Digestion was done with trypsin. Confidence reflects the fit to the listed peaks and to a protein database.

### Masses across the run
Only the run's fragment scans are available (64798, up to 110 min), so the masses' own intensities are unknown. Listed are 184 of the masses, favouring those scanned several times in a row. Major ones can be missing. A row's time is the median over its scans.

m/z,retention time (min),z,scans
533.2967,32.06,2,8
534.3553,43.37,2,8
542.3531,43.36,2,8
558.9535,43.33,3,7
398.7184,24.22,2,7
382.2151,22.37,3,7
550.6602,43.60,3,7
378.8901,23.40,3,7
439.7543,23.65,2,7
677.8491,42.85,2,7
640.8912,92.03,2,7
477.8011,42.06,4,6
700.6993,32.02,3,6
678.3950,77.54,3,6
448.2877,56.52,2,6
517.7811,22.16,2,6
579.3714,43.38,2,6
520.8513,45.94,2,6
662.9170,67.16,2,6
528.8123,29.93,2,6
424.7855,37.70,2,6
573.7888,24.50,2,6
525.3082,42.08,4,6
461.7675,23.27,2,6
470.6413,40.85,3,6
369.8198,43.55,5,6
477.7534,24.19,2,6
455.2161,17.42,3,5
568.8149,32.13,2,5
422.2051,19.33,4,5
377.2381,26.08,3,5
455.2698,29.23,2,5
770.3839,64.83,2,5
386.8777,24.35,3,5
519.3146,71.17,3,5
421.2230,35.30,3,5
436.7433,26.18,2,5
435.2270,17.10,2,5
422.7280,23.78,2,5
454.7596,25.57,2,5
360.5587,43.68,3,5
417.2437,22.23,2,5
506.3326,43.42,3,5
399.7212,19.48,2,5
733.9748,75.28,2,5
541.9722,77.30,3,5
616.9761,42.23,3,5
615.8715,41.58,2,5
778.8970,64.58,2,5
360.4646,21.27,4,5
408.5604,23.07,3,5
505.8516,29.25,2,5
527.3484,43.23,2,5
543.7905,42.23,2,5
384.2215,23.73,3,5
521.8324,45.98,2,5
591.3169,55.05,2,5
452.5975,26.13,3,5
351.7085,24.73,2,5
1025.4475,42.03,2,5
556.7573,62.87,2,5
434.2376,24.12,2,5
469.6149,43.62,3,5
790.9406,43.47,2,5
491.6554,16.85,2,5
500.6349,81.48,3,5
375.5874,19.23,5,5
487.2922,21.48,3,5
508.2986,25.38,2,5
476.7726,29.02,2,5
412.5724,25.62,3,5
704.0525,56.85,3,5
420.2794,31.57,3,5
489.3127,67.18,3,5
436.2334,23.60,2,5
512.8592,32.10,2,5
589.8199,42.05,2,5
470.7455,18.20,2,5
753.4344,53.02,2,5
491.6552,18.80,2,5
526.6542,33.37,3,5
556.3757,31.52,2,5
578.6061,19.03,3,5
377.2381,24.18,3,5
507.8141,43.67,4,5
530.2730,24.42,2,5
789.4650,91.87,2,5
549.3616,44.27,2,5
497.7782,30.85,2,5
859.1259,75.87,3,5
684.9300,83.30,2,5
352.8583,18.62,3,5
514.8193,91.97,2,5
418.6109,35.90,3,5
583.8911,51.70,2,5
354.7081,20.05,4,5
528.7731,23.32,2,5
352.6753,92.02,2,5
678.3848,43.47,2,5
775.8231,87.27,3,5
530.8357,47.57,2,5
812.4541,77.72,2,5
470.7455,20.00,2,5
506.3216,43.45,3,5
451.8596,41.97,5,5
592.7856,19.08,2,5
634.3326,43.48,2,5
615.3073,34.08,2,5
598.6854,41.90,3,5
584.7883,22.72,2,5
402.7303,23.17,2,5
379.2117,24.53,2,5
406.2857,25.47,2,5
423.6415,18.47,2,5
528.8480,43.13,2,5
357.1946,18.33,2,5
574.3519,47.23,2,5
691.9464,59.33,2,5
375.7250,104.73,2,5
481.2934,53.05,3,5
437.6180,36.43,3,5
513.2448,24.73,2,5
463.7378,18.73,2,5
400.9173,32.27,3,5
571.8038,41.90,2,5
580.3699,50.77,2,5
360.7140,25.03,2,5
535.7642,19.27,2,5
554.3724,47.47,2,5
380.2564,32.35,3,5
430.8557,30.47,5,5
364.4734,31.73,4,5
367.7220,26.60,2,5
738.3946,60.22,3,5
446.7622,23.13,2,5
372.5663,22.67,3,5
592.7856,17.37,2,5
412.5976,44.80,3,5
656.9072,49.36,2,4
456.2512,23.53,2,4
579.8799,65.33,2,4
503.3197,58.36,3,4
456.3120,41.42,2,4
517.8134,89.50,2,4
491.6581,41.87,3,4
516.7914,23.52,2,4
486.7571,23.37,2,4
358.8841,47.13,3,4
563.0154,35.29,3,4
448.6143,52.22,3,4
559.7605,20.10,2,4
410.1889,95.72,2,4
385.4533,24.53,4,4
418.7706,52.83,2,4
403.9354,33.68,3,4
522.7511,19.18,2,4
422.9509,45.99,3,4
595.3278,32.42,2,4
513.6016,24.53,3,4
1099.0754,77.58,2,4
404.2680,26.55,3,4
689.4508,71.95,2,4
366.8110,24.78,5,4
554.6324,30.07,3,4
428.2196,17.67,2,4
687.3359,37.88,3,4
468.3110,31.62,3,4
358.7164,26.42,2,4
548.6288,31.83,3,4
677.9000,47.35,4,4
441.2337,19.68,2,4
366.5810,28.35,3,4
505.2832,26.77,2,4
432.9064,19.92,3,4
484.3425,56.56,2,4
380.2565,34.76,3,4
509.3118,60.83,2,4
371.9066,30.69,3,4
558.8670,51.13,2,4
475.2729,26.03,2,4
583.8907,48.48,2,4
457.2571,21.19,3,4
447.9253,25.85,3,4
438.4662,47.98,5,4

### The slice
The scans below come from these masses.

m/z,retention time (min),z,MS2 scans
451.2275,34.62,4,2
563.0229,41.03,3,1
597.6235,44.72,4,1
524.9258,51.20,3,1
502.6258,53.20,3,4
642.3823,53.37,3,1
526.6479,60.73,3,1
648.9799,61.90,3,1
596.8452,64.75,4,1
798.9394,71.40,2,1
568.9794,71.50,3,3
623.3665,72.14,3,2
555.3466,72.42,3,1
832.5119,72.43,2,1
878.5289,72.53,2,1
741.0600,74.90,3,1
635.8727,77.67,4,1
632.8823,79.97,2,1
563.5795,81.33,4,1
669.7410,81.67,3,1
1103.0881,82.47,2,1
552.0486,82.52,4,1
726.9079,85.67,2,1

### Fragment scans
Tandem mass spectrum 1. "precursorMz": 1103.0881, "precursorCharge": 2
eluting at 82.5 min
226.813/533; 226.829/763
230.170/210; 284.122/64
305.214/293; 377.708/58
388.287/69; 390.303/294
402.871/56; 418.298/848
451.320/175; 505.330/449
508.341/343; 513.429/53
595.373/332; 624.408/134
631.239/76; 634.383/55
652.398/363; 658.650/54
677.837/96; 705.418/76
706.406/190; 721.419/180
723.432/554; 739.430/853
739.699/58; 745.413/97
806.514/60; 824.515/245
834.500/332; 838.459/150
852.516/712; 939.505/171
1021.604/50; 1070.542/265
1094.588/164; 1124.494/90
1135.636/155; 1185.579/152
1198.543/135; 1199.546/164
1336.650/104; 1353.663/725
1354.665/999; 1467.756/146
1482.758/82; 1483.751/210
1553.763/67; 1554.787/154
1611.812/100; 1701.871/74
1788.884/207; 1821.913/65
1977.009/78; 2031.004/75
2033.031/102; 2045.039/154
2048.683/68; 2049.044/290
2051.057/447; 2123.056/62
Best match: [TMTpro]-LSFSLPADMTDQSGK[TMTpro] [firm, 99%]
Marked peaks: [(1354.67, "y10 13C"), (739.43, "b4"), (418.30, "b1"), (1353.66, "y10"), (852.52, "b5"), (723.43, "y4"), (505.33, "b2"), (652.40, "b3"), (508.34, "y2"), (595.37, "y3"), (834.50, "b5-H2O"), (390.30, "a1"), (305.21, "tag ion"), (1070.54, "y7"), (824.52, "a5"), (706.41, "y4-NH3"), (721.42, "b4-H2O"), (451.32, "y1"), (939.51, "y6"), (1135.64, "b8"), (1185.58, "y8"), (838.46, "y5"), (624.41, "a3"), (1482.76, "b11"), (705.42, "y4-H2O"), (631.24, "int. PADMTD"), (284.12, "int. PAD"), (634.38, "b3-H2O")]

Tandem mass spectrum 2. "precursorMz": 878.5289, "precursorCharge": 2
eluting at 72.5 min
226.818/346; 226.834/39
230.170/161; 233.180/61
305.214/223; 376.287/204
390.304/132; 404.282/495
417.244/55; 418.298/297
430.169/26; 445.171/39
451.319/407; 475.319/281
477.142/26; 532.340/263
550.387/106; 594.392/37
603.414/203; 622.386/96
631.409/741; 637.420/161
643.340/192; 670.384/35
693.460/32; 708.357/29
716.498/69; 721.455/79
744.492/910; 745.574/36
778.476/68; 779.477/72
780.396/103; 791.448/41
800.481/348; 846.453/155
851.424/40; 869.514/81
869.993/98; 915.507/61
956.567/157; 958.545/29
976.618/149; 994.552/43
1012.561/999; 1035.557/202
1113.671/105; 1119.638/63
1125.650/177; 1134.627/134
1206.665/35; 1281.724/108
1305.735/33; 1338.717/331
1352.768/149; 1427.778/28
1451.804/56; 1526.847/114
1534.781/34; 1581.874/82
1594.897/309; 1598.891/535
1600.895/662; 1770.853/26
Best match: [TMTpro]-VAGVIPDYSVK[TMTpro] [firm, 99%]
Marked peaks: [(1012.56, "y6"), (744.49, "b5"), (631.41, "b4"), (404.28, "b1"), (451.32, "y1"), (800.48, "y4"), (475.32, "b2"), (532.34, "b3"), (305.21, "tag ion"), (376.29, "a1"), (603.41, "a4"), (1125.65, "y7"), (637.42, "y3"), (956.57, "b7"), (1352.77, "y10"), (1281.72, "y9"), (550.39, "y2"), (869.51, "precursor-H2O++"), (716.50, "a5"), (1119.64, "b8"), (915.51, "y5"), (994.55, "y6-H2O"), (1206.67, "b9"), (1305.74, "b10")]
Likely interfering peptide: [TMTpro]-IGFVGVVHPELER [z=2] - y3 417.24, b3 622.39, y5 643.34, b4 721.46, b5 778.48, y6 780.40, b7 976.62, y9 1035.56, b8 1113.67, y10 1134.63, y12 1338.72

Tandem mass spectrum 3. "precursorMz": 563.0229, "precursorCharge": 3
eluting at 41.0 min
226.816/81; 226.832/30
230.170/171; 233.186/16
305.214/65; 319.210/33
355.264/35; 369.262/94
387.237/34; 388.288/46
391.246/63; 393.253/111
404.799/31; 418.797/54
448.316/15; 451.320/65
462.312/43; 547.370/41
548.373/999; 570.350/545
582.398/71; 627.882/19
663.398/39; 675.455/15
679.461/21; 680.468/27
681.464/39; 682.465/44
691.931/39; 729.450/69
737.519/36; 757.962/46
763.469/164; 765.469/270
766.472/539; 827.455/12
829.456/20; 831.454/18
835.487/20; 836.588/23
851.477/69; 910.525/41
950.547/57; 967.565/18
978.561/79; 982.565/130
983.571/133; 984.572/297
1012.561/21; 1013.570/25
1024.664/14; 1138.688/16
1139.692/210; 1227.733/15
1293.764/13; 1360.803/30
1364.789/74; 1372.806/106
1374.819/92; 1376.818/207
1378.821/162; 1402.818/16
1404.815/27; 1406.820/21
Best match: [TMTpro]-K[TMTpro]VSTDPK[TMTpro] [firm, 99%]
Marked peaks: [(548.37, "y2"), (570.35, "b5++"), (1139.69, "b5"), (369.26, "b1++"), (851.48, "y5"), (305.21, "tag ion"), (451.32, "y1"), (950.55, "y6"), (418.80, "b2++"), (462.31, "b3++"), (663.40, "y3"), (737.52, "b1"), (836.59, "b2"), (1024.66, "b4")]

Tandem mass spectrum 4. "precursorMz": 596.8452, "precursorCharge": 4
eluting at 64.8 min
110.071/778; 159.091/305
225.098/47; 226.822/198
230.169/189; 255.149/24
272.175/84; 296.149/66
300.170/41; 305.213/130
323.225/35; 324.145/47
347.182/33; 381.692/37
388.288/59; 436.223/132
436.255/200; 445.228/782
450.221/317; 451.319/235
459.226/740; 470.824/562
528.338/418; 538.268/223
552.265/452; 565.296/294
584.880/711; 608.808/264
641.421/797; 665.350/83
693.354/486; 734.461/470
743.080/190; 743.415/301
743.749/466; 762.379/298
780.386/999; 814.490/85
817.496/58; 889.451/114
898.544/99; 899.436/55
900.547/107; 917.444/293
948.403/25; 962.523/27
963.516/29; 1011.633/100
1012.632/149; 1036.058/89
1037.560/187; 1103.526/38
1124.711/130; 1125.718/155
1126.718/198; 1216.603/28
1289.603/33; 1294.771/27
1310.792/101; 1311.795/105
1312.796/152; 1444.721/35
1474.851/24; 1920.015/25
Best match: [TMTpro]-MEQSHWLLDGK[TMTpro]K[TMTpro] [firm, 99%]
Marked peaks: [(780.39, "b4"), (641.42, "y6++"), (110.07, "H immonium"), (459.23, "b5++"), (584.88, "y5++"), (470.82, "y3++"), (693.35, "b3"), (734.46, "y7++"), (552.27, "b6++"), (528.34, "y4++"), (450.22, "b5-H2O++"), (159.09, "W immonium"), (762.38, "b4-H2O"), (565.30, "b2"), (917.44, "b5"), (608.81, "b7++"), (451.32, "y1"), (436.26, "b1"), (305.21, "tag ion"), (889.45, "a5"), (272.18, "int. WL-CO"), (665.35, "b8++"), (296.15, "int. HW-CO"), (899.44, "b5-H2O"), (324.15, "int. HW"), (225.10, "int. SH"), (300.17, "int. WL"), (1103.53, "b6"), (1444.72, "b9"), (1216.60, "b7")]

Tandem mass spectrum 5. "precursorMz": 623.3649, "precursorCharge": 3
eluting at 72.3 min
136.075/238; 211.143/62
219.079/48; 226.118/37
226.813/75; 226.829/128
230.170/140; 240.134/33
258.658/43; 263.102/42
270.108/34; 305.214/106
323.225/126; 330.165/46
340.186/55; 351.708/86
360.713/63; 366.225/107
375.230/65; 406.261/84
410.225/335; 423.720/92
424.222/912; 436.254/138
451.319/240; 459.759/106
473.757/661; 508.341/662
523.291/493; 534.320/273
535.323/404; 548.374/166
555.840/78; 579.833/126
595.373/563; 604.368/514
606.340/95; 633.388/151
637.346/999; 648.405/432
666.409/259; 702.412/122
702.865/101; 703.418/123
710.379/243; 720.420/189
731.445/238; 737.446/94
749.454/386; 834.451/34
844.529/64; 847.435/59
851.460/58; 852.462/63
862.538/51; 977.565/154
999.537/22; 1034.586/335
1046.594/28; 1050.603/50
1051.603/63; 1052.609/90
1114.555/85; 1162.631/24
Best match: [TMTpro]-MVITIDGPAASGK[TMTpro] [firm, 99%]
Marked peaks: [(508.34, "y2"), (595.37, "y3"), (648.41, "b3"), (535.32, "b2"), (749.45, "b4"), (1034.59, "b7"), (666.41, "y4"), (451.32, "y1"), (731.45, "b4-H2O"), (720.42, "y5-NH3"), (977.57, "b6"), (436.25, "b1"), (305.21, "tag ion"), (737.45, "y5"), (844.53, "b5-H2O"), (360.71, "y5-NH3++"), (862.54, "b5"), (330.17, "int. TID"), (226.12, "int. GPA"), (270.11, "int. DGP"), (240.13, "int. PAA")]

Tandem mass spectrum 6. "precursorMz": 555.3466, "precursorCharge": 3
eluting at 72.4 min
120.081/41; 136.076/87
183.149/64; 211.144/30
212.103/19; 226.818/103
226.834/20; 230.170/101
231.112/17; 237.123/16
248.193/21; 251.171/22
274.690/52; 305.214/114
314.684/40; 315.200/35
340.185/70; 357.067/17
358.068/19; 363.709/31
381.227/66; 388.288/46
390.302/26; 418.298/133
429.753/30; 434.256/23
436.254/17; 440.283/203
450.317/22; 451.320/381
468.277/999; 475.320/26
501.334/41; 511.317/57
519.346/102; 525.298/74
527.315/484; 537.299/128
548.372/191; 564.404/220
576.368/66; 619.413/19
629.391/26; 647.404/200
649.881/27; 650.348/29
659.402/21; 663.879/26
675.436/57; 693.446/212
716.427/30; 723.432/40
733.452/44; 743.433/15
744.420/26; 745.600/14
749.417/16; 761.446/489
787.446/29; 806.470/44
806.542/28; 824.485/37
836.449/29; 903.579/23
Best match: [TMTpro]-LTQNPLEIK[TMTpro] [firm, 99%]
Marked peaks: [(761.45, "b4"), (451.32, "y1"), (564.40, "y2"), (693.45, "y3"), (647.40, "b3"), (418.30, "b1"), (305.21, "tag ion"), (519.35, "b2"), (340.19, "int. PLE"), (675.44, "y3-H2O"), (733.45, "a4"), (501.33, "b2-H2O"), (744.42, "b4-NH3"), (390.30, "a1"), (629.39, "b3-H2O"), (903.58, "y5"), (619.41, "a3"), (743.43, "b4-H2O")]

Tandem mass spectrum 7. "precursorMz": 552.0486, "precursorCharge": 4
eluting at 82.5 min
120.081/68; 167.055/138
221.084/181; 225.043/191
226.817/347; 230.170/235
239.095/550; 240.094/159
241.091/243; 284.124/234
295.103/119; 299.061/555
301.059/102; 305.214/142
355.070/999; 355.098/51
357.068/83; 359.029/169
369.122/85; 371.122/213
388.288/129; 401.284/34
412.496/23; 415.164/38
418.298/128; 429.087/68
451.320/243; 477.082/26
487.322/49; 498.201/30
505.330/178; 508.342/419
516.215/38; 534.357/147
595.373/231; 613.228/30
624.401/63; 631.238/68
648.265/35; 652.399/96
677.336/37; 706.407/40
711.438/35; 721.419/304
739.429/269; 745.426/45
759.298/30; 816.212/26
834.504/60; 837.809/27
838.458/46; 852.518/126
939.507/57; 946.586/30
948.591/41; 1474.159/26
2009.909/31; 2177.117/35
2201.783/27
Same neutral mass as scan 1, in a different charge state and at about the same time. Recurring here: that scan's b3, b4, b5, y1, y2, y3, y5 and y6.
Best match: [TMTpro]-LSFSLPADMTDQSGK[TMTpro] [firm, 99%]
Marked peaks: [(508.34, "y2"), (721.42, "b4-H2O"), (739.43, "b4"), (451.32, "y1"), (284.12, "int. PAD"), (595.37, "y3"), (505.33, "b2"), (305.21, "tag ion"), (418.30, "b1"), (852.52, "b5"), (652.40, "b3"), (120.08, "F immonium"), (631.24, "int. PADMTD"), (624.40, "a3"), (834.50, "b5-H2O"), (939.51, "y6"), (487.32, "b2-H2O"), (838.46, "y5"), (706.41, "y4-NH3"), (415.16, "int. PADM"), (516.22, "int. PADMT"), (677.34, "y10++"), (711.44, "a4")]

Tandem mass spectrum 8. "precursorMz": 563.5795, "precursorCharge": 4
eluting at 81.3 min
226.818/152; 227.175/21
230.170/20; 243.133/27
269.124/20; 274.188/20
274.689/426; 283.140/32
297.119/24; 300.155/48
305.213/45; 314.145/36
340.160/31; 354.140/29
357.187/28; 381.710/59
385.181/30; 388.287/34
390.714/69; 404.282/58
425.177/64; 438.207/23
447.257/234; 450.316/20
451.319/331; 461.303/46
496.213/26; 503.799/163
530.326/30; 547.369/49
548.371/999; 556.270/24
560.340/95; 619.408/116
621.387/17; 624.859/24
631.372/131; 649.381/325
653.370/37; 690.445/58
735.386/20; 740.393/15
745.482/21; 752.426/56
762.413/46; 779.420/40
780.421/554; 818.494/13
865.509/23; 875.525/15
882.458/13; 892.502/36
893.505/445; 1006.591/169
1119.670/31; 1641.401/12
Best match: [TMTpro]-VGSTMIILEGAGGAAAPK[TMTpro] [firm, 99%]
Marked peaks: [(548.37, "y2"), (780.42, "b5"), (893.51, "b6"), (274.69, "y2++"), (451.32, "y1"), (649.38, "b4"), (1006.59, "b7"), (631.37, "b4-H2O"), (619.41, "y3"), (404.28, "b1"), (690.45, "y4"), (752.43, "a5"), (300.16, "int. LEG"), (461.30, "b2"), (762.41, "b5-H2O"), (305.21, "tag ion"), (1119.67, "b8"), (530.33, "b3-H2O"), (243.13, "int. LE"), (865.51, "a6"), (227.18, "int. II"), (621.39, "a4"), (875.53, "y7")]

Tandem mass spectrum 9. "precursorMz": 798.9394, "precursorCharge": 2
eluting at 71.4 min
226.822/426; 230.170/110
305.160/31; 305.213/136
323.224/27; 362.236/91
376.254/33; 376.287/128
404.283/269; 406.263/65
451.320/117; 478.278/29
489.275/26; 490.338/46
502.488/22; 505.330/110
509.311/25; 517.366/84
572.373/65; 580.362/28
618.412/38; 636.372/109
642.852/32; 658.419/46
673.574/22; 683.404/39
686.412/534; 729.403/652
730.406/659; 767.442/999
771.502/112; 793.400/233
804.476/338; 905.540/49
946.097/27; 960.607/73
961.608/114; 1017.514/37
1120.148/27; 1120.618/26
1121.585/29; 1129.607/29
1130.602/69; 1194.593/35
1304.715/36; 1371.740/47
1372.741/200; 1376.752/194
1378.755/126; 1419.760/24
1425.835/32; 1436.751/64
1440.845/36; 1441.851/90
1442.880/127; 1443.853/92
Best match: [TMTpro]-VLTADPAM[Oxidation]GVFR [good, 90%]
Marked peaks: [(729.40, "y7-CH4SO"), (804.48, "b5"), (404.28, "b1"), (793.40, "y7"), (305.21, "tag ion"), (376.29, "a1"), (517.37, "b2"), (618.41, "b3"), (305.16, "y2-NH3"), (478.28, "y4")]

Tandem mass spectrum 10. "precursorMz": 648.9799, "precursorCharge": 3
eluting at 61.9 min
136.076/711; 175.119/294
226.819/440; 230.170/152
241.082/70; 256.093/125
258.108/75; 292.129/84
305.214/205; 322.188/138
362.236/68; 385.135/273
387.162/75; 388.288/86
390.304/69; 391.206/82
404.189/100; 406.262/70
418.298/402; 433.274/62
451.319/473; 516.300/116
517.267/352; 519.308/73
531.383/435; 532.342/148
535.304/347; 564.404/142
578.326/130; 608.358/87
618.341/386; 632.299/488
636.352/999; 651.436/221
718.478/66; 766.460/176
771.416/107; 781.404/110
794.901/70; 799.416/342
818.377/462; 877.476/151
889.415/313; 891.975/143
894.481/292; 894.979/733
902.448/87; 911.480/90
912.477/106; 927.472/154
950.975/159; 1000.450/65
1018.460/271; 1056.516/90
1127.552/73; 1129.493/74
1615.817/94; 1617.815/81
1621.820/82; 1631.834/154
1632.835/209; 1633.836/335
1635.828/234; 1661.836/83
Best match: [TMTpro]-TETYQEAWDLNDR [firm, 99%]
Marked peaks: [(636.35, "b3"), (136.08, "Y immonium"), (632.30, "y5"), (818.38, "y6"), (618.34, "b3-H2O"), (517.27, "y4"), (535.30, "b2"), (799.42, "b4"), (889.42, "y7"), (175.12, "y1"), (1018.46, "y8"), (305.21, "tag ion"), (927.47, "b5"), (781.40, "b4-H2O"), (771.42, "a4"), (404.19, "y3"), (1056.52, "b6"), (608.36, "a3"), (292.13, "int. YQ"), (258.11, "int. QE"), (387.16, "y3-NH3"), (1129.49, "y9-NH3"), (1127.55, "b7"), (406.26, "b1"), (1000.45, "y8-H2O")]

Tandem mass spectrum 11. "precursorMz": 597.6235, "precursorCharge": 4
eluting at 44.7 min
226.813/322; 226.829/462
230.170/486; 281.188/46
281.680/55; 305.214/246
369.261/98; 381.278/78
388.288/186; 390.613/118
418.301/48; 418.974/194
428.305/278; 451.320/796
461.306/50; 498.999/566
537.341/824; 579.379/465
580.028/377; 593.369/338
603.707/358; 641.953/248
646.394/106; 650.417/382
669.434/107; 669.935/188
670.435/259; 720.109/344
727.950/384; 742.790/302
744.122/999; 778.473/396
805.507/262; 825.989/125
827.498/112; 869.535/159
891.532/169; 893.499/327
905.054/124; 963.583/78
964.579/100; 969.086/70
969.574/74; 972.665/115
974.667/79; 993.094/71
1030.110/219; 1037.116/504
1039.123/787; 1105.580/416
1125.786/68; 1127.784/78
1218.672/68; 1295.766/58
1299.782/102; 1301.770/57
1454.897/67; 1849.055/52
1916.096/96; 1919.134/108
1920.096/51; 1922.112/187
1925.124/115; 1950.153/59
Best match: [TMTpro]-K[TMTpro]K[TMTpro]LPDDQAQK[TMTpro] [firm, 99%]
Marked peaks: [(537.34, "b6+++"), (451.32, "y1"), (499.00, "b5+++"), (579.38, "y2"), (1105.58, "y7"), (778.47, "y4"), (650.42, "y3"), (580.03, "b7+++"), (603.71, "b8+++"), (593.37, "precursor-NH3++++"), (893.50, "y5"), (428.31, "b3+++"), (805.51, "b6++"), (641.95, "b3++"), (305.21, "tag ion"), (869.54, "b7++"), (825.99, "y9++"), (905.05, "b8++"), (390.61, "b2+++"), (646.39, "b9+++"), (369.26, "b1++"), (969.09, "b9++"), (1218.67, "y8"), (281.68, "y2-NH3++")]

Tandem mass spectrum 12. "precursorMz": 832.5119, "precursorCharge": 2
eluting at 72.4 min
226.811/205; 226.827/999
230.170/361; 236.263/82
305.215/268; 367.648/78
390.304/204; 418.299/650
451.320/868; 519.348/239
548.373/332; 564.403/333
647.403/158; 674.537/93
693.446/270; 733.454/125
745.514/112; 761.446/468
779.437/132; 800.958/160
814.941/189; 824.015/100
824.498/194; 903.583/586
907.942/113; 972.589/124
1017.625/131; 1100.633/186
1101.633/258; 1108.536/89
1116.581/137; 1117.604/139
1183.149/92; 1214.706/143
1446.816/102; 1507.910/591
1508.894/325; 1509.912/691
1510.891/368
The same neutral mass as scan 6, at another charge and at about the same time. Recurring here: that scan's b1, b2, b3, b4, y1, y2, y3 and y5.
Best match: [TMTpro]-LTQNPLEIK[TMTpro] [firm, 99%]
Marked peaks: [(451.32, "y1"), (418.30, "b1"), (903.58, "y5"), (761.45, "b4"), (564.40, "y2"), (693.45, "y3"), (305.22, "tag ion"), (519.35, "b2"), (390.30, "a1"), (1100.63, "b7"), (647.40, "b3"), (1017.63, "y6"), (733.45, "a4")]

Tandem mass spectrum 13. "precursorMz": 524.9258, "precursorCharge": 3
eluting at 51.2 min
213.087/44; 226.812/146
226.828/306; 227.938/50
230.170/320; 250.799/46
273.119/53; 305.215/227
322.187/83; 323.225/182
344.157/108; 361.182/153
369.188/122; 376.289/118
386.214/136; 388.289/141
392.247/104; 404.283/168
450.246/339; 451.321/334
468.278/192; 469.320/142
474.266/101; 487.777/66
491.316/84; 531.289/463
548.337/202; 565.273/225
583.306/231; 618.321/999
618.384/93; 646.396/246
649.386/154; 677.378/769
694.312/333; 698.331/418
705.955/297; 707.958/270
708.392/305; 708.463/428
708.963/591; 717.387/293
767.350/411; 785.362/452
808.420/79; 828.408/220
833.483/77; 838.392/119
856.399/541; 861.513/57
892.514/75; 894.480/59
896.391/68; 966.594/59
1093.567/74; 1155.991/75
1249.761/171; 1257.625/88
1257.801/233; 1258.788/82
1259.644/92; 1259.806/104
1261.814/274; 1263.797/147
Best match: [TMTpro]-SVGEMAEN[Deamidated]QFR [good, 95%]
Marked peaks: [(677.38, "b4"), (450.25, "y3"), (694.31, "y5"), (305.22, "tag ion"), (565.27, "y4"), (548.34, "b3"), (649.39, "a4"), (392.25, "b1"), (491.32, "b2"), (322.19, "y2"), (808.42, "b5"), (896.39, "y7")]

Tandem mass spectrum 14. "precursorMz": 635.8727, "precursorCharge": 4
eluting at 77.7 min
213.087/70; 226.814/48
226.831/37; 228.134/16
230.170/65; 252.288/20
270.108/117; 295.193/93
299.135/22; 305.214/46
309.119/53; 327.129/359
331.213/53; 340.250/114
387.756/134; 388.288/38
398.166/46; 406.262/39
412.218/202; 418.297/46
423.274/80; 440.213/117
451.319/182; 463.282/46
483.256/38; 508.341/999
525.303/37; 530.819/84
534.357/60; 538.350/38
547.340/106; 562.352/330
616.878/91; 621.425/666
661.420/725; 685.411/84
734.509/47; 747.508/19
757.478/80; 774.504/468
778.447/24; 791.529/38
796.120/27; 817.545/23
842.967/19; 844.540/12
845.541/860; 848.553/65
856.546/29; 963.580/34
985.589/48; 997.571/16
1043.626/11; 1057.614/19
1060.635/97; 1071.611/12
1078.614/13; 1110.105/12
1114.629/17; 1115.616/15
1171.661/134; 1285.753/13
Best match: [TMTpro]-IEPIVEWHDK[TMTpro]FSK[TMTpro] [good, 90%]
Marked peaks: [(451.32, "y1"), (1171.66, "b7"), (547.34, "b2"), (616.88, "y5++"), (757.48, "b4"), (985.59, "b6"), (305.21, "tag ion"), (418.30, "b1"), (538.35, "y2"), (856.55, "b5"), (778.45, "y7++"), (842.97, "y8++"), (997.57, "y11++")]
Likely interfering peptide: [TMTpro]-TGVVLAPDGGILGK[TMTpro] [z=3] - b2 463.28, y2 508.34, b3 562.35, y3 621.43, b4 661.42, y4 734.51, b5 774.50, y5 791.53, b6 845.54, y6 848.55, y7 963.58, b8 1057.61, y8 1060.64

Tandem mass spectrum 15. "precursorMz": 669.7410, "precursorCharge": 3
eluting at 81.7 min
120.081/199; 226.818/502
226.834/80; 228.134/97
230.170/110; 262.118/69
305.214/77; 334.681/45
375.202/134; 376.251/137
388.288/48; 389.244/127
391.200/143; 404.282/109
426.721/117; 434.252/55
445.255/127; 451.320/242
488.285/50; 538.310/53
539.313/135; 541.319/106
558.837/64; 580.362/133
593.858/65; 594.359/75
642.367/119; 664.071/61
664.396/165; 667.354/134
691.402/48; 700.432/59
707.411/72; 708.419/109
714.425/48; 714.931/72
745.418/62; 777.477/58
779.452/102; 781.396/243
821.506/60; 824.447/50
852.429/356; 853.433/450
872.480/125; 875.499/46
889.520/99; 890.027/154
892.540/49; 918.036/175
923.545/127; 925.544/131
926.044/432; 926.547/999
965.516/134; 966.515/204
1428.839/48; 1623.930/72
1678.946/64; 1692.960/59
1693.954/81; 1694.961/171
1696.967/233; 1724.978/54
Best match: [TMTpro]-EALRDLLALQEK[TMTpro] [good, 90%]
Marked peaks: [(451.32, "y1"), (580.36, "y2"), (445.26, "b5++"), (872.48, "b5-NH3"), (708.42, "y3"), (889.52, "b5"), (305.21, "tag ion"), (594.36, "b8++ 13C"), (714.93, "b10++ 13C"), (593.86, "b8++"), (664.07, "precursor-NH3+++"), (821.51, "y4"), (434.25, "b1"), (892.54, "y5"), (714.43, "b10++"), (691.40, "y3-NH3"), (875.50, "y5-NH3")]

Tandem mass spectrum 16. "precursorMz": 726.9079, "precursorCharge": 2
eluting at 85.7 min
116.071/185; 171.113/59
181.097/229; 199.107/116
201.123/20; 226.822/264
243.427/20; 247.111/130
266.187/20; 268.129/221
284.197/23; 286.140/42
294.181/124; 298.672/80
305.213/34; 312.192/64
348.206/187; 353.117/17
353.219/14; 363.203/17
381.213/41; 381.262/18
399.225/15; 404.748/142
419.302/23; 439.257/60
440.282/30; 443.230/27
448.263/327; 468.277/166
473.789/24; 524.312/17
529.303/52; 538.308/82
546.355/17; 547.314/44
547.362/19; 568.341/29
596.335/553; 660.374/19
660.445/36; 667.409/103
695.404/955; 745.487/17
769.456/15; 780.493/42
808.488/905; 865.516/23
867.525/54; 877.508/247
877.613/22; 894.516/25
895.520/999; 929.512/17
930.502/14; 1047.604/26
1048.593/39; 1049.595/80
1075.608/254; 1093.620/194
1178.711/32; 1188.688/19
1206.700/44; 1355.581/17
Best match: [TMTpro]-YQVLSPTLMP [firm, 99%]
Marked peaks: [(895.52, "b5"), (695.40, "b3"), (808.49, "b4"), (596.34, "b2"), (1075.61, "b7-H2O"), (877.51, "b5-H2O"), (181.10, "int. PT-H2O"), (268.13, "int. SPT-H2O"), (1093.62, "b7"), (116.07, "y1"), (468.28, "b1"), (247.11, "y2"), (294.18, "int. PTL-H2O"), (199.11, "int. PT"), (667.41, "a3"), (312.19, "int. PTL"), (171.11, "int. PT-CO"), (867.53, "a5"), (1206.70, "b8"), (286.14, "int. SPT"), (780.49, "a4"), (305.21, "tag ion"), (1178.71, "a8"), (440.28, "a1"), (568.34, "a2"), (443.23, "y4-H2O"), (201.12, "int. LS"), (1188.69, "b8-H2O"), (399.23, "int. LSPT")]

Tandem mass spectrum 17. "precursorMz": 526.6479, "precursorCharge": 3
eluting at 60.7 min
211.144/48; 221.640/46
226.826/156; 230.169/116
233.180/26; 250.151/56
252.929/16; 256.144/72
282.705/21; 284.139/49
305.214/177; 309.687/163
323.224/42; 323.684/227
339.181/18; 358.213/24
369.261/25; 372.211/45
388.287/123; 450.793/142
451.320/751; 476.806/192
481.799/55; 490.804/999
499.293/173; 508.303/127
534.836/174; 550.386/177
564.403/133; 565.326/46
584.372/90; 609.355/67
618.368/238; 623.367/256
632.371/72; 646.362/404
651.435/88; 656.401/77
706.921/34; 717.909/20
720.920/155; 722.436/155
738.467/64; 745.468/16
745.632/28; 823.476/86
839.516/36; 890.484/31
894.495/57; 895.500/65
Best match: [TMTpro]-HGFPIVGDK[TMTpro] [firm, 99%]
Marked peaks: [(451.32, "y1"), (646.36, "b3"), (623.37, "y3"), (618.37, "a3"), (323.68, "b3++"), (305.21, "tag ion"), (499.29, "b2"), (722.44, "y4"), (250.15, "b2++"), (221.64, "b1++"), (372.21, "b4++"), (358.21, "int. FPI")]

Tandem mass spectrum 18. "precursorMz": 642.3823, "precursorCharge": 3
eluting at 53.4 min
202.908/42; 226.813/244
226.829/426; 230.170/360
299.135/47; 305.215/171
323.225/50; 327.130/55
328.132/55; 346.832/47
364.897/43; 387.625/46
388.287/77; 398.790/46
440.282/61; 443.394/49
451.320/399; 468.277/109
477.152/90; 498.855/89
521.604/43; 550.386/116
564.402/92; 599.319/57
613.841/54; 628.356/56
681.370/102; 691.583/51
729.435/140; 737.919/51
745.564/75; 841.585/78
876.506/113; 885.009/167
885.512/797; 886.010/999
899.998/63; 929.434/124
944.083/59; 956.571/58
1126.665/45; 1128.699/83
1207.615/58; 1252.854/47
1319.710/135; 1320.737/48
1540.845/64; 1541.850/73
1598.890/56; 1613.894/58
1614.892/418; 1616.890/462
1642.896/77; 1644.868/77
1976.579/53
Best match: [TMTpro]-YMSQDK[TMTpro]IK[TMTpro] [firm, 98%]
Marked peaks: [(451.32, "y1"), (305.22, "tag ion"), (729.44, "y7++"), (929.43, "b5"), (468.28, "b1"), (681.37, "b6++"), (564.40, "y2"), (498.86, "y3++"), (440.28, "a1"), (599.32, "b2"), (737.92, "b7++")]

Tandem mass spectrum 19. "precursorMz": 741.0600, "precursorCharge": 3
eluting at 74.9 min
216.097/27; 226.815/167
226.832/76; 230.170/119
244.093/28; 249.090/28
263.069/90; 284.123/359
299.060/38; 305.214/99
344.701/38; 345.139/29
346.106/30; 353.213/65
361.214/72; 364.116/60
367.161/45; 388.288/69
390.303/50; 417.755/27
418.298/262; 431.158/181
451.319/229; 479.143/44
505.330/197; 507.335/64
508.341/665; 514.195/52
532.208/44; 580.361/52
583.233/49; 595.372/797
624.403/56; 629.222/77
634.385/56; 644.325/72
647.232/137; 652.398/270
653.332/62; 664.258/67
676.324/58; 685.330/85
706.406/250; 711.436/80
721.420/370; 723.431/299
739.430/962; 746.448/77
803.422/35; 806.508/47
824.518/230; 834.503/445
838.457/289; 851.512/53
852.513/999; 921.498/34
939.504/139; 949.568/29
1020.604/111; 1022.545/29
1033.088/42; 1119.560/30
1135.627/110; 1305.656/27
Compared with scan 7, this peptide measures about 15.99 Da heavier. The peaks in common include scan 7's b3, b4, b5, y1, y2, y3, y5 and y6. Moved by the same mass, divided by the ion's charge: that scan's y10++ to 685.33.
Best match: [TMTpro]-LSFSLPADM[Oxidation]TDQSGK[TMTpro] [firm, 99%]
Marked peaks: [(852.51, "b5"), (739.43, "b4"), (595.37, "y3"), (508.34, "y2"), (834.50, "b5-H2O"), (721.42, "b4-H2O"), (284.12, "int. PAD"), (723.43, "y4"), (838.46, "y5"), (652.40, "b3"), (418.30, "b1"), (706.41, "y4-NH3"), (824.52, "a5"), (451.32, "y1"), (505.33, "b2"), (431.16, "int. PADM[Oxidation]"), (939.50, "y6"), (647.23, "int. PADM[Oxidation]TD"), (1020.60, "b7"), (1135.63, "b8"), (305.21, "tag ion"), (263.07, "int. DM[Oxidation]"), (685.33, "y10++"), (711.44, "a4"), (353.21, "y4-H2O++"), (653.33, "y10-CH4SO++"), (364.12, "int. DM[Oxidation]T"), (676.32, "y10-H2O++"), (624.40, "a3"), (634.39, "b3-H2O"), (390.30, "a1"), (532.21, "int. PADM[Oxidation]T"), (479.14, "int. DM[Oxidation]TD"), (921.50, "y6-H2O"), (346.11, "int. DM[Oxidation]T-H2O"), (345.14, "int. TDQ"), (949.57, "b6"), (1022.55, "y7-CH4SO"), (244.09, "int. DQ"), (249.09, "int. M[Oxidation]T"), (1305.66, "y10-CH4SO"), (216.10, "int. QS")]

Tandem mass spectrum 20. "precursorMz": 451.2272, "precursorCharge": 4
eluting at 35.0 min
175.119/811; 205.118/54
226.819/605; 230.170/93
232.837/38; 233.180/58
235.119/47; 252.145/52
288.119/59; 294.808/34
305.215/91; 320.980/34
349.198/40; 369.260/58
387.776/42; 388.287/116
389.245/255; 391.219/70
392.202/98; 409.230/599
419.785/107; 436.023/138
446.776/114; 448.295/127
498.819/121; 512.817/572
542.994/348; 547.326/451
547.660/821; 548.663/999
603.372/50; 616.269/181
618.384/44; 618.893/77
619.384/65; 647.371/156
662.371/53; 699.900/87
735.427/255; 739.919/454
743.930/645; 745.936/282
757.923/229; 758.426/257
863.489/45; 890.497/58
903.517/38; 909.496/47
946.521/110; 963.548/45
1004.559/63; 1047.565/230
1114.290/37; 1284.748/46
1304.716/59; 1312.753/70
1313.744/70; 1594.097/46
Best match: unknown

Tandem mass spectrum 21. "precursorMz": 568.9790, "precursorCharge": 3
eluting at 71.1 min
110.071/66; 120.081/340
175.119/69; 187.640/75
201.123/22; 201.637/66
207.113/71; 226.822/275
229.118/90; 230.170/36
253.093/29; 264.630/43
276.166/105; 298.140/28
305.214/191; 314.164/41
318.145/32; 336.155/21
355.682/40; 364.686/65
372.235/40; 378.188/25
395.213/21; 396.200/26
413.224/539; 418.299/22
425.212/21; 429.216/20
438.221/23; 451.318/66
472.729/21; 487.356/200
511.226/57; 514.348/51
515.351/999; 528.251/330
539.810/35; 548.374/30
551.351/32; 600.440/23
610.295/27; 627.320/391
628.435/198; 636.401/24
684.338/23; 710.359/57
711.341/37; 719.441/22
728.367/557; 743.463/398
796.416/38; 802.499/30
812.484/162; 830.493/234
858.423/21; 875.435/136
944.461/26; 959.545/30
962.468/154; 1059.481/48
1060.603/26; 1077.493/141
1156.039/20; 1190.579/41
Best match: [TMTpro]-PLLDSFTVDHTR [firm, 99%]
Marked peaks: [(515.35, "b2"), (728.37, "y6"), (413.22, "y3"), (743.46, "b4"), (627.32, "y5"), (120.08, "F immonium"), (528.25, "y4"), (830.49, "b5"), (487.36, "a2"), (628.44, "b3"), (305.21, "tag ion"), (812.48, "b5-H2O"), (962.47, "y8"), (1077.49, "y9"), (875.44, "y7"), (276.17, "y2"), (229.12, "int. LD"), (175.12, "y1"), (110.07, "H immonium"), (364.69, "y6++"), (710.36, "y6-H2O"), (511.23, "y4-NH3"), (1059.48, "y9-H2O"), (264.63, "y4++"), (314.16, "y5++"), (1190.58, "y10"), (355.68, "y6-H2O++"), (711.34, "y6-NH3"), (318.15, "int. SFT-H2O"), (802.50, "a5"), (959.55, "b6-H2O"), (253.09, "int. DH"), (610.30, "y5-NH3"), (944.46, "y8-H2O"), (396.20, "y3-NH3"), (1060.60, "b7-H2O"), (438.22, "y7++"), (600.44, "a3"), (201.12, "int. TV"), (395.21, "y3-H2O"), (472.73, "y8-H2O++"), (336.16, "int. SFT"), (429.22, "y7-H2O++")]

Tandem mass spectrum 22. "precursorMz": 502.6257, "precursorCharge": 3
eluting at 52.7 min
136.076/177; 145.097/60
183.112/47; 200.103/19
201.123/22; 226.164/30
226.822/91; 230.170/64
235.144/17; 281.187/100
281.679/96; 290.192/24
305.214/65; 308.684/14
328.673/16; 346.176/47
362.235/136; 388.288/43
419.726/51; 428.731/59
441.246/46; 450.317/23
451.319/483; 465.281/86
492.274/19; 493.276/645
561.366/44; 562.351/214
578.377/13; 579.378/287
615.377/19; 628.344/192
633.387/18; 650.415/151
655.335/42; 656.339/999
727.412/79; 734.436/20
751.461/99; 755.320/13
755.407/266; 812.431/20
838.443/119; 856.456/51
Best match: [TMTpro]-GMYVTAQK[TMTpro] [firm, 99%]
Marked peaks: [(656.34, "b3"), (493.28, "b2"), (451.32, "y1"), (579.38, "y2"), (755.41, "b4"), (562.35, "y2-NH3"), (628.34, "a3"), (136.08, "Y immonium"), (650.42, "y3"), (362.24, "b1"), (838.44, "b5-H2O"), (751.46, "y4"), (281.68, "y2-NH3++"), (465.28, "a2"), (727.41, "a4"), (305.21, "tag ion"), (856.46, "b5"), (183.11, "int. VT-H2O"), (561.37, "y2-H2O"), (226.16, "y1++"), (290.19, "y2++"), (201.12, "int. VT"), (734.44, "y4-NH3"), (200.10, "int. AQ"), (633.39, "y3-NH3")]

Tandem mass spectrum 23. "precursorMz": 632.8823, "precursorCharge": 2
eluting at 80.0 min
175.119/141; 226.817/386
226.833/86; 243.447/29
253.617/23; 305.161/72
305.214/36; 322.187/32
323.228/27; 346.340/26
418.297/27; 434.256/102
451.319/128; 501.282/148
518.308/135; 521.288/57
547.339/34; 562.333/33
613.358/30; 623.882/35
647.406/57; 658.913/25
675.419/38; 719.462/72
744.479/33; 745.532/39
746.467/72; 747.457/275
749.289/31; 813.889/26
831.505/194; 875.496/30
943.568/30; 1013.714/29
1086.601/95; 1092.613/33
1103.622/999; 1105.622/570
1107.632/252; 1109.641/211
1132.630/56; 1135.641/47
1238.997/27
Best match: [TMTpro]-ESLIPVFR [firm, 98%]
Marked peaks: [(747.46, "b4"), (831.51, "y7"), (501.28, "y4-NH3"), (175.12, "y1"), (518.31, "y4"), (434.26, "b1"), (305.16, "y2-NH3"), (719.46, "a4"), (521.29, "b2"), (305.21, "tag ion"), (623.88, "precursor-H2O++"), (744.48, "y6"), (322.19, "y2"), (943.57, "b6")]

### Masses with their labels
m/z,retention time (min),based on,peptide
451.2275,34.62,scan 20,unassigned
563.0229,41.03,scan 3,[TMTpro]-K[TMTpro]VSTDPK[TMTpro]
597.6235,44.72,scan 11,[TMTpro]-K[TMTpro]K[TMTpro]LPDDQAQK[TMTpro]
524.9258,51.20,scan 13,[TMTpro]-SVGEMAEN[Deamidated]QFR
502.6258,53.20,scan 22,[TMTpro]-GMYVTAQK[TMTpro]
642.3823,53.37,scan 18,[TMTpro]-YMSQDK[TMTpro]IK[TMTpro]
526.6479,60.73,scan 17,[TMTpro]-HGFPIVGDK[TMTpro]
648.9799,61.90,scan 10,[TMTpro]-TETYQEAWDLNDR
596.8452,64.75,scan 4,[TMTpro]-MEQSHWLLDGK[TMTpro]K[TMTpro]
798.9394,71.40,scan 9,[TMTpro]-VLTADPAM[Oxidation]GVFR
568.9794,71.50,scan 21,[TMTpro]-PLLDSFTVDHTR
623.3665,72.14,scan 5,[TMTpro]-MVITIDGPAASGK[TMTpro]
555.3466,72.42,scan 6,[TMTpro]-LTQNPLEIK[TMTpro]
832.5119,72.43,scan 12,[TMTpro]-LTQNPLEIK[TMTpro]
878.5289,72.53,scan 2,[TMTpro]-VAGVIPDYSVK[TMTpro]
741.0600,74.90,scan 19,[TMTpro]-LSFSLPADM[Oxidation]TDQSGK[TMTpro]
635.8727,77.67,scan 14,[TMTpro]-IEPIVEWHDK[TMTpro]FSK[TMTpro]
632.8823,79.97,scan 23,[TMTpro]-ESLIPVFR
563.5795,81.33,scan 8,[TMTpro]-VGSTMIILEGAGGAAAPK[TMTpro]
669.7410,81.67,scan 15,[TMTpro]-EALRDLLALQEK[TMTpro]
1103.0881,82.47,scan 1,[TMTpro]-LSFSLPADMTDQSGK[TMTpro]
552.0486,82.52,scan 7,[TMTpro]-LSFSLPADMTDQSGK[TMTpro]
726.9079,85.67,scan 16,[TMTpro]-YQVLSPTLMP